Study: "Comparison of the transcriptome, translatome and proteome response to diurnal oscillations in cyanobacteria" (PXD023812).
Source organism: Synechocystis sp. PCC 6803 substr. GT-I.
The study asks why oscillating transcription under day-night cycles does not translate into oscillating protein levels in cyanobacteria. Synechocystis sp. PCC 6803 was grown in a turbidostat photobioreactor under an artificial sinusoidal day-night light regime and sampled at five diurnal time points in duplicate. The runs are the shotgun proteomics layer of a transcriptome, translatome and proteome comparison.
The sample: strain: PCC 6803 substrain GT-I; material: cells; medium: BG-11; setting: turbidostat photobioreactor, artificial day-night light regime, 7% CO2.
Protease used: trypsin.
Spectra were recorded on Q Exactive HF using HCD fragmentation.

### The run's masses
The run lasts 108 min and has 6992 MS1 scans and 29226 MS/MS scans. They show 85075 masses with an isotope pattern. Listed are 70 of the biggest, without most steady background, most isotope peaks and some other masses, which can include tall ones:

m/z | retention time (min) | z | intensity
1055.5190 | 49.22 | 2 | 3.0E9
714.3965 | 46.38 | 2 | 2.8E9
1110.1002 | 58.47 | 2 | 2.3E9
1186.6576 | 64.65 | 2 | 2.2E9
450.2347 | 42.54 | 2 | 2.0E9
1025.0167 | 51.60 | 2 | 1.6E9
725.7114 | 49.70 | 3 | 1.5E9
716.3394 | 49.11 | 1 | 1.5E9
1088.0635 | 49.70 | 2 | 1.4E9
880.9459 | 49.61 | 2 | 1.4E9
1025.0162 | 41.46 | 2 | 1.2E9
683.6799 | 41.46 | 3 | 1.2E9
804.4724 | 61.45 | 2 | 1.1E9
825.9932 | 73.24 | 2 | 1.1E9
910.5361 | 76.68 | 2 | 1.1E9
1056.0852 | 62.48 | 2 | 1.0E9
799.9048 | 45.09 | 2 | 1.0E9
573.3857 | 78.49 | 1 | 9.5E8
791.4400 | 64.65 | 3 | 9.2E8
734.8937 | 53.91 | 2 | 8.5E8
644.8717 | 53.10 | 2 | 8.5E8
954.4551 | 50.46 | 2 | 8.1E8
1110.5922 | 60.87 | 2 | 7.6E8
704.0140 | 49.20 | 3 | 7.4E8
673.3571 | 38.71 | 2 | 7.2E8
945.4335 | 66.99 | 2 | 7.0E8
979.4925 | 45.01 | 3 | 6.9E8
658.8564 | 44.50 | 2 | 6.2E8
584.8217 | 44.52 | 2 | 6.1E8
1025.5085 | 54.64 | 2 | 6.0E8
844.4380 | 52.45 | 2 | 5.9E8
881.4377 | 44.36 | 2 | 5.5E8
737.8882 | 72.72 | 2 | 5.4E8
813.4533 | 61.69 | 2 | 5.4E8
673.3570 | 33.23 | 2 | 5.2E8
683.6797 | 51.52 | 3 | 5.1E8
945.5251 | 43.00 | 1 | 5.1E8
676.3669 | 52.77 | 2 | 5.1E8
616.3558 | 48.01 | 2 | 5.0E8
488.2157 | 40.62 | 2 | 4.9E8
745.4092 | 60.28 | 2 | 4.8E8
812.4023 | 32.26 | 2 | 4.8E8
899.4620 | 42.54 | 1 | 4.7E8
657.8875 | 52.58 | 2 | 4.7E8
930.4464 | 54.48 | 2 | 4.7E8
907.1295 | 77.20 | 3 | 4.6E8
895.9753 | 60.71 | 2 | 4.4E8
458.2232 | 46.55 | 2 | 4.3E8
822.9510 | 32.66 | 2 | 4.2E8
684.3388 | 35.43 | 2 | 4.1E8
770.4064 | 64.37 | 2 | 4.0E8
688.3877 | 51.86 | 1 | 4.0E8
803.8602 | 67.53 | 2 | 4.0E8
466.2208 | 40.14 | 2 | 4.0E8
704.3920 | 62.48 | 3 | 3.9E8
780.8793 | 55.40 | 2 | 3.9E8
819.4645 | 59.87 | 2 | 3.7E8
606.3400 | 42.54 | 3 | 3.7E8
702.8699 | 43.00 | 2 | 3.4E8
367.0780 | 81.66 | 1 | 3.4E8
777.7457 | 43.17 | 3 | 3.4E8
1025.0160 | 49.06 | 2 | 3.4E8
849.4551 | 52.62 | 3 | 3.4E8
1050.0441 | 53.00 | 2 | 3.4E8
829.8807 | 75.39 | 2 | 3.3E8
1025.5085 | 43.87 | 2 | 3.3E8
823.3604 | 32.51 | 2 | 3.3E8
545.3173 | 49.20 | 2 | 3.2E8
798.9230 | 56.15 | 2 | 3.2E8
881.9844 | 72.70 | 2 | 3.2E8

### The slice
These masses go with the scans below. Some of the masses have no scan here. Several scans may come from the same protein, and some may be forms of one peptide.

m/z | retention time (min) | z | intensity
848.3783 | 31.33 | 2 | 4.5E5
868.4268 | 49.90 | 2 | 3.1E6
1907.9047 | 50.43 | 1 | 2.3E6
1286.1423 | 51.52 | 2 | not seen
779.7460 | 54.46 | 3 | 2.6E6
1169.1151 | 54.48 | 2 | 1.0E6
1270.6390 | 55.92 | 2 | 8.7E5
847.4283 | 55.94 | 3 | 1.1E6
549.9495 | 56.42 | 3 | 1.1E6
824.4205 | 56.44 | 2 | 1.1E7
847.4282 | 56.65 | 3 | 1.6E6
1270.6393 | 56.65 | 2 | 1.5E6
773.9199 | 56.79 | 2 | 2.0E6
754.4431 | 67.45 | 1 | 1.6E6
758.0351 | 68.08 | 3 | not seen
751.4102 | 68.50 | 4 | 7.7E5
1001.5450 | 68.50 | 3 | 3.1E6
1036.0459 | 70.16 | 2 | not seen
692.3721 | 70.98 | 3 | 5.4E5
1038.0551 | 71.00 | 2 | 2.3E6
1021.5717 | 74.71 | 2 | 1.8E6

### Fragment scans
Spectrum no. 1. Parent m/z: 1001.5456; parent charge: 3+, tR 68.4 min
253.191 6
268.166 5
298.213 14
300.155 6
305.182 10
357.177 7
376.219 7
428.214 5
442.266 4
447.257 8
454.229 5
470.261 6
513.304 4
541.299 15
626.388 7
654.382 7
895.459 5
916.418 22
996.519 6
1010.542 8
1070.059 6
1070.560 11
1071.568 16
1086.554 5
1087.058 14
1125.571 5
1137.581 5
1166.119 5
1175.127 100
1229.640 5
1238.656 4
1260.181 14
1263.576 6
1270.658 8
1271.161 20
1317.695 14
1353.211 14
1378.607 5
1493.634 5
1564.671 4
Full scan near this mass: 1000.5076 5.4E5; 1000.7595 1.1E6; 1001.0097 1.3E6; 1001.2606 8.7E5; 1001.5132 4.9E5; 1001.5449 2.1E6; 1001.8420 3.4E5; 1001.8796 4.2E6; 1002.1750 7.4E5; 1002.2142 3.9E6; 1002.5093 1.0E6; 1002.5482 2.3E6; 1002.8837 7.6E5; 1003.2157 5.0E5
Match: ALLADGLPIFSLAQSRPSLDDVYLAATGK
Estimated confidence: strong, 90%
From: ABC transporter (sll0759, Q55619)
Identified fragments: 305.182 [y3] | 376.219 [y4] | 447.257 [y5] | 996.519 [y19^2] | 1070.059 [y20^2] | 1175.127 [y22^2] | 1260.181 [y24^2] | 1317.695 [y25^2] | 1353.211 [y26^2] | 298.213 [b3] | 541.299 [b6] | 654.382 [b7] | 1166.119 [y22-H2O^2] | 513.304 [a6] | 626.388 [a7] | 268.166 [internal GLP] | 300.155 [internal LAD] | 357.177 [internal LADG] | 1070.560 [y20^2 iso1]

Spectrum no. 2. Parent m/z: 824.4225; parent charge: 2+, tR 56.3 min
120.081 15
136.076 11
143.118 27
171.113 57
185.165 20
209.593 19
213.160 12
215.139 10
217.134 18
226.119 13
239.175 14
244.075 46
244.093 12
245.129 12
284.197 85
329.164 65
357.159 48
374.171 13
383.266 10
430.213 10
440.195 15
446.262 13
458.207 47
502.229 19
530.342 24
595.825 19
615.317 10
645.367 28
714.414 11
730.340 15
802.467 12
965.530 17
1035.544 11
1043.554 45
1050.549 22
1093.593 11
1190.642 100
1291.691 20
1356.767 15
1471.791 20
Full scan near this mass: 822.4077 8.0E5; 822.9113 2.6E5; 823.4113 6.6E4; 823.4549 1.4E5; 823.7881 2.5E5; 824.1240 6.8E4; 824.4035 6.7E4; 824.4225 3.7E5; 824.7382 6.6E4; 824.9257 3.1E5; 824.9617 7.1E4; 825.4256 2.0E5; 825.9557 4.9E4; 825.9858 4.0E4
Match: (+26.02)-C(+57.02)GLTPQYSGLVALDK
Estimated confidence: strong, 85%
From: Hydroperoxy fatty acid reductase Gpx2 (gpx2, P73824)
Identified fragments: 446.262 [y4] | 802.467 [y8] | 965.530 [y9] | 1093.593 [y10] | 1190.642 [y11] | 595.825 [y11^2] | 1291.691 [y12] | 244.075 [b2] | 357.159 [b3] | 458.207 [b4] | 440.195 [b4-H2O] | 329.164 [a3] | 430.213 [a4] | 143.118 [internal GL-CO] | 171.113 [internal GL] | 185.165 [internal LV-CO] | 213.160 [internal LV] | 215.139 [internal LT] | 226.119 [internal PQ] | 284.197 [internal LVA] | 136.076 [imm. Y]

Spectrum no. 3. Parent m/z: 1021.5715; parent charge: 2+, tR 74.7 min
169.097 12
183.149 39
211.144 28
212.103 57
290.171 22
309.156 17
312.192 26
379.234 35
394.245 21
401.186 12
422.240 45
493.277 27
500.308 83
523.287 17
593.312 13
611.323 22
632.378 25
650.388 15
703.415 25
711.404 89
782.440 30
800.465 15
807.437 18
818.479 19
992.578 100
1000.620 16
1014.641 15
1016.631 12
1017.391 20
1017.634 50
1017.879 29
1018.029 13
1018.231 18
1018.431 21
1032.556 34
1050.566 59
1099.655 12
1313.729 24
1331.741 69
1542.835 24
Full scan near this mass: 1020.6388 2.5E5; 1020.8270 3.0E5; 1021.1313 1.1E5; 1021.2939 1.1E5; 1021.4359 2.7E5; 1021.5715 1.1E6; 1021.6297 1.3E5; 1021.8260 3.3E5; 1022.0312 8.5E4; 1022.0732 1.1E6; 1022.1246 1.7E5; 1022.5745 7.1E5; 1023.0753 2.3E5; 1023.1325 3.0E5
Match: MTPAPLPVGSVPLAPNPITGL
Estimated confidence: strong, 90%
From: Slr1406 protein (slr1406, P73592)
Identified fragments: 290.171 [y3] | 500.308 [y5] | 711.404 [y7] | 782.440 [y8] | 992.578 [y10] | 401.186 [b4] | 611.323 [b6] | 807.437 [b8] | 1050.566 [b11] | 1331.741 [b14] | 1542.835 [b16] | 593.312 [b6-H2O] | 1032.556 [b11-H2O] | 1313.729 [b14-H2O] | 169.097 [internal PA] | 183.149 [internal PL-CO] | 211.144 [internal PL] | 212.103 [internal PN] | 309.156 [internal PNP] | 312.192 [internal PIT] | 379.234 [internal PAPL] | 422.240 [internal PNPI] | 493.277 [internal PLAPN] | 523.287 [internal PNPIT]

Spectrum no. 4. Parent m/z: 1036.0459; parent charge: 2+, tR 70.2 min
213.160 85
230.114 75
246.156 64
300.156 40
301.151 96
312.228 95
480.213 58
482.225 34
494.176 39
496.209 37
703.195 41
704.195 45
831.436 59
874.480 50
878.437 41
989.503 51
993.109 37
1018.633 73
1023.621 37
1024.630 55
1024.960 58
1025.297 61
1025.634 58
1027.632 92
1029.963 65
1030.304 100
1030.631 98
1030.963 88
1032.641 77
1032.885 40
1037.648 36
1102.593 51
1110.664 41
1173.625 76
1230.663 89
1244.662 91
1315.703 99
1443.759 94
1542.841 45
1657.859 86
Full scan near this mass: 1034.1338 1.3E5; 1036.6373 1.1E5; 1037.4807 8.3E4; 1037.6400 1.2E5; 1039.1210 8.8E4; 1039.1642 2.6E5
Match: TGAAIDVQAAALDWLITDAR
Estimated confidence: very strong, 99%
From: UTP--glucose-1-phosphate uridylyltransferase (cugP, P74285)
Identified fragments: 246.156 [y2] | 874.480 [y7] | 989.503 [y8] | 1102.593 [y9] | 1173.625 [y10] | 1244.662 [y11] | 1315.703 [y12] | 1443.759 [y13] | 1542.841 [y14] | 1657.859 [y15] | 230.114 [b3] | 301.151 [b4] | 300.156 [internal AID]

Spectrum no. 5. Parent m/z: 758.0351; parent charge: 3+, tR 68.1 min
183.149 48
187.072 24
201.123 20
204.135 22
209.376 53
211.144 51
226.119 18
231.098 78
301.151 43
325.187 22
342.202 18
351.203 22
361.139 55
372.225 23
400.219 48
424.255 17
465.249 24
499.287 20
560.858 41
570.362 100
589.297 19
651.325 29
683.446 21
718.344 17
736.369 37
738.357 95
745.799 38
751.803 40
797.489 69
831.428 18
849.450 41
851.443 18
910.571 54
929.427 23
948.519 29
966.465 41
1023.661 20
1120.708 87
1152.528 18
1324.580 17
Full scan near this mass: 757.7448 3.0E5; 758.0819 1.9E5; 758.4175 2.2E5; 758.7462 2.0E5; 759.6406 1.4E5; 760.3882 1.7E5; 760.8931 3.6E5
Match: SPLYQFLVGDGEDISWNFGK
Estimated confidence: very strong, 98%
From: Hydroperoxy fatty acid reductase Gpx2 (gpx2, P73824)
Identified fragments: 204.135 [y2] | 351.203 [y3] | 465.249 [y4] | 651.325 [y5] | 738.357 [y6] | 851.443 [y7] | 966.465 [y8] | 1152.528 [y10] | 1324.580 [y12] | 589.297 [b5] | 736.369 [b6] | 849.450 [b7] | 948.519 [b8]
Probably co-isolated: VSNVVFMGMGEPLLNLPQVVK, charge 3, m/z 757.75; its peaks: 301.151 [b3] | 400.219 [b4] | 499.287 [b5] | 570.362 [y5] | 683.446 [y6] | 797.489 [y7] | 910.571 [y8] | 1023.661 [y9] | 1120.708 [y10]

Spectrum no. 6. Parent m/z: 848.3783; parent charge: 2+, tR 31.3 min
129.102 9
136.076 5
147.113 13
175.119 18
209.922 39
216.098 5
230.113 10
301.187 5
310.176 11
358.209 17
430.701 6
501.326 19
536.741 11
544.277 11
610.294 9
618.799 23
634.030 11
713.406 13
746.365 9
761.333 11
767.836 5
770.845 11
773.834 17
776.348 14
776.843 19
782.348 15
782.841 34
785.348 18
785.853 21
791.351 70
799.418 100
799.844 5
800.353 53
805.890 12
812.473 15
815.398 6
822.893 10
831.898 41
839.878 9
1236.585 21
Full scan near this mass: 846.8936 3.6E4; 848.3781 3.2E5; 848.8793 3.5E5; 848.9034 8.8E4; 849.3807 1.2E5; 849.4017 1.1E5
Match: GDDATPHTIEN(+0.98)SFYK
Estimated confidence: moderate, 65%
From: Slr1406 protein (slr1406, P73592), if the peptide is right
Identified fragments: 147.113 [y1] | 310.176 [y2] | 544.277 [y4] | 1236.585 [y10] | 618.799 [y10^2] | 129.102 [y1-H2O] | 136.076 [imm. Y]

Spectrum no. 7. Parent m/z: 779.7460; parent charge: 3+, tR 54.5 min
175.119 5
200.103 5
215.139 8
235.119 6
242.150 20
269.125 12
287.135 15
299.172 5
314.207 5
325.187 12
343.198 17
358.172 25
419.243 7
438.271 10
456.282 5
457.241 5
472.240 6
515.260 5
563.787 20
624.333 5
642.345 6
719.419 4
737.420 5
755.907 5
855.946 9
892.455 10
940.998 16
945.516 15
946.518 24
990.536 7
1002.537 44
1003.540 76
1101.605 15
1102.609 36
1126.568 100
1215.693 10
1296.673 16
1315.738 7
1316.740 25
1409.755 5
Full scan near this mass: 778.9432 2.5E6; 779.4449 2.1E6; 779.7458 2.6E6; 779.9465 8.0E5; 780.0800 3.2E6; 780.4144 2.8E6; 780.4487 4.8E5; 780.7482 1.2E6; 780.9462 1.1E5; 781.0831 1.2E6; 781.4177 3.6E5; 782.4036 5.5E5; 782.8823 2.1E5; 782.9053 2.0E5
Match: GTQAVGLAETLGIPHISTGDMLR
Estimated confidence: very strong, 99%
From: Adenylate kinase 1 (adk1, P73302)
Identified fragments: 175.119 [y1] | 419.243 [y3] | 892.455 [y8] | 515.260 [y9^2] | 1126.568 [y10] | 563.787 [y10^2] | 1296.673 [y12] | 1409.755 [y13] | 755.907 [y14^2] | 855.946 [y16^2] | 940.998 [y18^2] | 990.536 [y19^2] | 287.135 [b3] | 358.172 [b4] | 457.241 [b5] | 269.125 [b3-H2O] | 200.103 [internal QA] | 215.139 [internal TL] | 235.119 [internal PH] | 299.172 [internal QAV]
Probably co-isolated: LQTLVGPEGFALGVR, charge 2, m/z 778.94; its peaks: 242.150 [b2] | 343.198 [b3] | 456.282 [b4] | 719.419 [y7] | 945.516 [y9] | 1002.537 [y10] | 1101.605 [y11] | 1315.738 [y13]

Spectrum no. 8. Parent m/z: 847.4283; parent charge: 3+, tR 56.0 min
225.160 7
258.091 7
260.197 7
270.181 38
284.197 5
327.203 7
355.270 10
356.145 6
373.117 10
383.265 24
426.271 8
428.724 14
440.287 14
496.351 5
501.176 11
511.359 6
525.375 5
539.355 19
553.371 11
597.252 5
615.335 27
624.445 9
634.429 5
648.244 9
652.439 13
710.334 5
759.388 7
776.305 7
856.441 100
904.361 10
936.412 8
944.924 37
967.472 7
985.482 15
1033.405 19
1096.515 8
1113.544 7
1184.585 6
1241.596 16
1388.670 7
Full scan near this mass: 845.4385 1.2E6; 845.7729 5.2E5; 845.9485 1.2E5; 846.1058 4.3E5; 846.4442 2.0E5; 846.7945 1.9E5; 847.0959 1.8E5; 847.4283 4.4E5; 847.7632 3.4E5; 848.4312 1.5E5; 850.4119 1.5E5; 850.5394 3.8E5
Match: GLVIIGVPC(+57.02)N(+0.98)QFGAQEPGSPEEIK
Estimated confidence: strong, 85%
Other candidates: GLVIIGVPC(+57.02)NQ(+0.98)FGAQEPGSPEEIK (very weak, 15%)
These differ only in where the modification sits.
From: Hydroperoxy fatty acid reductase Gpx2 (gpx2, P73824)
Identified fragments (first sequence): 260.197 [y2] | 615.335 [y5] | 759.388 [y7] | 856.441 [y8] | 428.724 [y8^2] | 985.482 [y9] | 1113.544 [y10] | 1184.585 [y11] | 1241.596 [y12] | 1388.670 [y13] | 944.924 [y17^2] | 270.181 [b3] | 383.265 [b4] | 496.351 [b5] | 553.371 [b6] | 652.439 [b7] | 967.472 [y9-H2O] | 1096.515 [y10-NH3] | 936.412 [y17-NH3^2] | 634.429 [b7-H2O] | 355.270 [a4] | 525.375 [a6] | 624.445 [a7] | 258.091 [internal PC(+57.02)] | 284.197 [internal IIG] | 356.145 [internal PEE] | 373.117 [internal PC(+57.02)N(+0.98)] | 501.176 [internal PC(+57.02)N(+0.98)Q] | 597.252 [internal PGSPEE] | 648.244 [internal PC(+57.02)N(+0.98)QF]

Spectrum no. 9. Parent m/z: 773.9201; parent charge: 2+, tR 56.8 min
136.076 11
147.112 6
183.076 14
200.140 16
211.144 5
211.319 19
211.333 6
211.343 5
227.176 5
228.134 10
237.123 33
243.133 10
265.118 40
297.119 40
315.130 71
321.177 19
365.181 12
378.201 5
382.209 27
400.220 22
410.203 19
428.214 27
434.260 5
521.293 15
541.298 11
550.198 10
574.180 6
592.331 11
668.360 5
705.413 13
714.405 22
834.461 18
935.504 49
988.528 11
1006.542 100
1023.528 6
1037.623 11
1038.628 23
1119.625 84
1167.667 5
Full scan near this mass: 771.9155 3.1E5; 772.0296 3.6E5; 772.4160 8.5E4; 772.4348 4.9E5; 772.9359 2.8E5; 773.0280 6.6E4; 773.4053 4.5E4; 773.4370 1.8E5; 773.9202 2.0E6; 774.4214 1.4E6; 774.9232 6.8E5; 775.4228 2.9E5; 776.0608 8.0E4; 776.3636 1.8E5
Match: EANILATEIASLSSK
Estimated confidence: very strong, 99%
From: Slr1033 protein (slr1033, P73143)
Identified fragments: 147.112 [y1] | 321.177 [y3] | 434.260 [y4] | 521.293 [y5] | 592.331 [y6] | 705.413 [y7] | 834.461 [y8] | 935.504 [y9] | 1006.542 [y10] | 1119.625 [y11] | 315.130 [b3] | 428.214 [b4] | 541.298 [b5] | 988.528 [y10-H2O] | 183.076 [b2-H2O] | 297.119 [b3-H2O] | 410.203 [b4-H2O] | 400.220 [a4] | 200.140 [internal NI-CO] | 227.176 [internal IL] | 228.134 [internal NI] | 243.133 [internal EI]

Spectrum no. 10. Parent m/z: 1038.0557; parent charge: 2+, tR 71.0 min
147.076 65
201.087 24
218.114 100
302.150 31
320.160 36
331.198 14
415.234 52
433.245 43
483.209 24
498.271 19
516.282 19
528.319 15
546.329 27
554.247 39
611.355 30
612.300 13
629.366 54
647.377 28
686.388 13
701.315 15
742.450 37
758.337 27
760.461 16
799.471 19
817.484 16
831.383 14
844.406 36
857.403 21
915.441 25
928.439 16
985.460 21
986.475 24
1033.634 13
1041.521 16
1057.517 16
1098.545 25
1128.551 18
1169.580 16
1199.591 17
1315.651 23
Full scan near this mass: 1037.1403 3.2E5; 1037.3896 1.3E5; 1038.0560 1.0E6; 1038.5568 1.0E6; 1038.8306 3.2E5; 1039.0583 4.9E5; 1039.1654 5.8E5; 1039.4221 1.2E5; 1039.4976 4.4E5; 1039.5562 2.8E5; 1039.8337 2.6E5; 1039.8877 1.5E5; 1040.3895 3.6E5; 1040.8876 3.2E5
Match: AFTLITLGPITGQDSTGAIAQ
Estimated confidence: strong, 90%
From: Slr1406 protein (slr1406, P73592)
Identified fragments: 147.076 [y1] | 218.114 [y2] | 331.198 [y3] | 1315.651 [y14] | 320.160 [b3] | 433.245 [b4] | 546.329 [b5] | 647.377 [b6] | 760.461 [b7] | 817.484 [b8] | 201.087 [y2-NH3] | 302.150 [b3-H2O] | 415.234 [b4-H2O] | 528.319 [b5-H2O] | 629.366 [b6-H2O] | 742.450 [b7-H2O] | 799.471 [b8-H2O] | 612.300 [internal PITGQD]

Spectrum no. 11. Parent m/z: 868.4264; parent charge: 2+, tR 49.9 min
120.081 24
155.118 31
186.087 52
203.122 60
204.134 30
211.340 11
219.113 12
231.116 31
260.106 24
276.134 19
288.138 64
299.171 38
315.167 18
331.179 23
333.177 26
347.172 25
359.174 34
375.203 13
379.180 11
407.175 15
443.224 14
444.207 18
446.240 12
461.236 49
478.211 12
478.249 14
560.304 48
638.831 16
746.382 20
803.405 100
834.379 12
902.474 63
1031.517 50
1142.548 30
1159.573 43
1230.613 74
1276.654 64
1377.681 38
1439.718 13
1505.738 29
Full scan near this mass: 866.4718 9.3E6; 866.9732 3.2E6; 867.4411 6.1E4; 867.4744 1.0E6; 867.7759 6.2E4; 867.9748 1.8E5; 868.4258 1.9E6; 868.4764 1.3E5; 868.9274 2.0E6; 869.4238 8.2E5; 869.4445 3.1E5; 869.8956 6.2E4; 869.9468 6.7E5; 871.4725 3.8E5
Match: VMGAFAQEVGWVQEGK
Estimated confidence: very strong, 99%
From: Slr1958 protein (slr1958, P74094)
Identified fragments: 204.134 [y2] | 333.177 [y3] | 461.236 [y4] | 560.304 [y5] | 746.382 [y6] | 803.405 [y7] | 902.474 [y8] | 1031.517 [y9] | 1159.573 [y10] | 1230.613 [y11] | 1377.681 [y12] | 1505.738 [y14] | 231.116 [b2] | 288.138 [b3] | 359.174 [b4] | 834.379 [b8] | 315.167 [y3-H2O] | 443.224 [y4-H2O] | 444.207 [y4-NH3] | 1142.548 [y10-NH3] | 203.122 [a2] | 331.179 [a4] | 219.113 [internal AF] | 260.106 [internal MGA] | 276.134 [internal GAF] | 347.172 [internal FAQ] | 407.175 [internal MGAF] | 120.081 [imm. F]

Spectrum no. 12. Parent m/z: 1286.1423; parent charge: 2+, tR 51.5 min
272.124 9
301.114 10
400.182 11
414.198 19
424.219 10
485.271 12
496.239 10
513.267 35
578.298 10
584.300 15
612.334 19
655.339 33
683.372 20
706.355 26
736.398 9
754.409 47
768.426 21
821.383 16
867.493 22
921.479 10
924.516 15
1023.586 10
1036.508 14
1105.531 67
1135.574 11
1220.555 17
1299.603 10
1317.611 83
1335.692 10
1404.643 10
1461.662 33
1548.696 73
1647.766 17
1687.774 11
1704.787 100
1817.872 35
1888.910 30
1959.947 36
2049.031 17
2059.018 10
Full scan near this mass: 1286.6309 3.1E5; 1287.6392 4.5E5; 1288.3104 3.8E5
Match: VGDQLVAAIGVSGSPN(+0.98)GNLDQTC(+57.02)GLK
Estimated confidence: very strong, 98%
From: Slr1406 protein (slr1406, P73592)
Identified fragments: 578.298 [y5] | 706.355 [y6] | 821.383 [y7] | 1105.531 [y10] | 1220.555 [y11] | 1317.611 [y12] | 1404.643 [y13] | 1461.662 [y14] | 1548.696 [y15] | 1647.766 [y16] | 1704.787 [y17] | 1817.872 [y18] | 1888.910 [y19] | 1959.947 [y20] | 2059.018 [y21] | 272.124 [b3] | 400.182 [b4] | 513.267 [b5] | 612.334 [b6] | 683.372 [b7] | 754.409 [b8] | 867.493 [b9] | 924.516 [b10] | 1023.586 [b11] | 1299.603 [y12-H2O] | 1687.774 [y17-NH3] | 496.239 [b5-NH3] | 736.398 [b8-H2O] | 485.271 [a5] | 301.114 [internal GDQ] | 414.198 [internal GDQL]

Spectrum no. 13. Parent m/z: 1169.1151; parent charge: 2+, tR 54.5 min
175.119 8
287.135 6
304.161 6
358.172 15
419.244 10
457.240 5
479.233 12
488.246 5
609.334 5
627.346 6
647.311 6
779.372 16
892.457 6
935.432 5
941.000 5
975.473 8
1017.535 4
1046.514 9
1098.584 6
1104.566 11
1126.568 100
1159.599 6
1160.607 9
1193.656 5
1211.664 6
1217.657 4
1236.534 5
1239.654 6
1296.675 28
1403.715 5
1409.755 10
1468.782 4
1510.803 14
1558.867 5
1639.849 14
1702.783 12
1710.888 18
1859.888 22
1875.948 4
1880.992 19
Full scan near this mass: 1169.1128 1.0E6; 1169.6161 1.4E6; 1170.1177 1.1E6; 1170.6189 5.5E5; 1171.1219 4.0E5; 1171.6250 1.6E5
Same neutral mass as scan 7, in a different charge state and at about the same time. The peaks in common include scan 7's b5, y1, y3, y8, y10, y12, y13 and y18^2.
Match: GTQAVGLAETLGIPHISTGDMLR
Estimated confidence: very strong, 99%
From: Adenylate kinase 1 (adk1, P73302)
Identified fragments: 175.119 [y1] | 419.244 [y3] | 779.372 [y7] | 892.457 [y8] | 1126.568 [y10] | 1239.654 [y11] | 1296.675 [y12] | 1409.755 [y13] | 1510.803 [y14] | 1639.849 [y15] | 1710.888 [y16] | 1880.992 [y18] | 941.000 [y18^2] | 287.135 [b3] | 358.172 [b4] | 457.240 [b5] | 627.346 [b7] | 1098.584 [b12] | 1211.664 [b13] | 1558.867 [b16] | 1017.535 [y20-NH3^2] | 609.334 [b7-H2O] | 1193.656 [b13-H2O] | 1160.607 [precursor-NH3^2]

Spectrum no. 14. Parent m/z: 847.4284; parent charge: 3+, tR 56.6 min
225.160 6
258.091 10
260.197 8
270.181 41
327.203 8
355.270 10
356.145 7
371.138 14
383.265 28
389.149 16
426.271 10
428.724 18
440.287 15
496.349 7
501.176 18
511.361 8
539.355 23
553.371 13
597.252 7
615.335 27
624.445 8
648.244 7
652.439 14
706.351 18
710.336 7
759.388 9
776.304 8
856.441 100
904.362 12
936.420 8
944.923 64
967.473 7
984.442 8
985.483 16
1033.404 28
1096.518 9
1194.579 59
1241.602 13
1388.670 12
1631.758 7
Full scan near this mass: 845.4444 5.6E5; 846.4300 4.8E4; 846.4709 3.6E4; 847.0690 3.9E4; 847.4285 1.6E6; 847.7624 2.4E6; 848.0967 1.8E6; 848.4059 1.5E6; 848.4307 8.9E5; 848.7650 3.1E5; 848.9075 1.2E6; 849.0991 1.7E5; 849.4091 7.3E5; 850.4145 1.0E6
Same precursor as scan 8. The peaks in common include scan 8's y5, y7, y8, y8^2, y9, y12, y13 and y17^2.
Match: GLVIIGVPC(+57.02)N(+0.98)QFGAQEPGSPEEIK
Estimated confidence: strong, 85%
Other candidates: GLVIIGVPC(+57.02)NQ(+0.98)FGAQEPGSPEEIK (very weak, 15%)
These differ only in where the modification sits.
From: Hydroperoxy fatty acid reductase Gpx2 (gpx2, P73824)
Identified fragments (first sequence): 260.197 [y2] | 615.335 [y5] | 759.388 [y7] | 856.441 [y8] | 428.724 [y8^2] | 985.483 [y9] | 1241.602 [y12] | 1388.670 [y13] | 1631.758 [y15] | 944.923 [y17^2] | 270.181 [b3] | 383.265 [b4] | 496.349 [b5] | 553.371 [b6] | 652.439 [b7] | 967.473 [y9-H2O] | 1096.518 [y10-NH3] | 355.270 [a4] | 624.445 [a7] | 258.091 [internal PC(+57.02)] | 356.145 [internal PEE] | 501.176 [internal PC(+57.02)N(+0.98)Q] | 597.252 [internal PGSPEE] | 648.244 [internal PC(+57.02)N(+0.98)QF]

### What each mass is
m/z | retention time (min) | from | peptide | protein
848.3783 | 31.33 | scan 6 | GDDATPHTIEN(+0.98)SFYK (uncertain) | Slr1406 protein (P73592), if the peptide is right
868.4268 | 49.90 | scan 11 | VMGAFAQEVGWVQEGK | Slr1958 protein (P74094)
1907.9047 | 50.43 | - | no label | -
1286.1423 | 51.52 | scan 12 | VGDQLVAAIGVSGSPN(+0.98)GNLDQTC(+57.02)GLK | Slr1406 protein (P73592)
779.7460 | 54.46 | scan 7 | GTQAVGLAETLGIPHISTGDMLR | adk1
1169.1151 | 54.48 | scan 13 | GTQAVGLAETLGIPHISTGDMLR | adk1
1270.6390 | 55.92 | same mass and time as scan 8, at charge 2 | GLVIIGVPC(+57.02)N(+0.98)QFGAQEPGSPEEIK (site uncertain) | gpx2
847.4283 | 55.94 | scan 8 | GLVIIGVPC(+57.02)N(+0.98)QFGAQEPGSPEEIK (site uncertain) | gpx2
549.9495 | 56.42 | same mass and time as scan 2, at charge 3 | (+26.02)-C(+57.02)GLTPQYSGLVALDK | gpx2
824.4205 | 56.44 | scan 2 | (+26.02)-C(+57.02)GLTPQYSGLVALDK | gpx2
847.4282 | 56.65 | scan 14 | GLVIIGVPC(+57.02)N(+0.98)QFGAQEPGSPEEIK (site uncertain) | gpx2
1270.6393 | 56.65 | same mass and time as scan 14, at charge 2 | GLVIIGVPC(+57.02)N(+0.98)QFGAQEPGSPEEIK (site uncertain) | gpx2
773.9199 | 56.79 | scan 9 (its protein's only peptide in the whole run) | EANILATEIASLSSK | Slr1033 protein (P73143) (rests on one peptide)
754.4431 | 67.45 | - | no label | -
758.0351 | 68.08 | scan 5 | SPLYQFLVGDGEDISWNFGK | gpx2
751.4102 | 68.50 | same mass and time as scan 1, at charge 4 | ALLADGLPIFSLAQSRPSLDDVYLAATGK | ABC transporter (Q55619)
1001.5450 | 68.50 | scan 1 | ALLADGLPIFSLAQSRPSLDDVYLAATGK | ABC transporter (Q55619)
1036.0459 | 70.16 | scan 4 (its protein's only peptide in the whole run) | TGAAIDVQAAALDWLITDAR | cugP (rests on one peptide)
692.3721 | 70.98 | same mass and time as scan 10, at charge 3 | AFTLITLGPITGQDSTGAIAQ | Slr1406 protein (P73592)
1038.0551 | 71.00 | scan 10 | AFTLITLGPITGQDSTGAIAQ | Slr1406 protein (P73592)
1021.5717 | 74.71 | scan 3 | MTPAPLPVGSVPLAPNPITGL | Slr1406 protein (P73592)

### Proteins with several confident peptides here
- Scans 2, 5, 8 and 14: 3 peptides of Hydroperoxy fatty acid reductase Gpx2 (gpx2, P73824). These scans cover residues 34-48, 54-77 and 102-121 of its 154 residues.
- Scans 3, 10 and 12: 3 peptides of Slr1406 protein (slr1406, P73592). These scans cover residues 92-112, 114-134 and 145-170 of its 181 residues. Scan 6 may belong here too.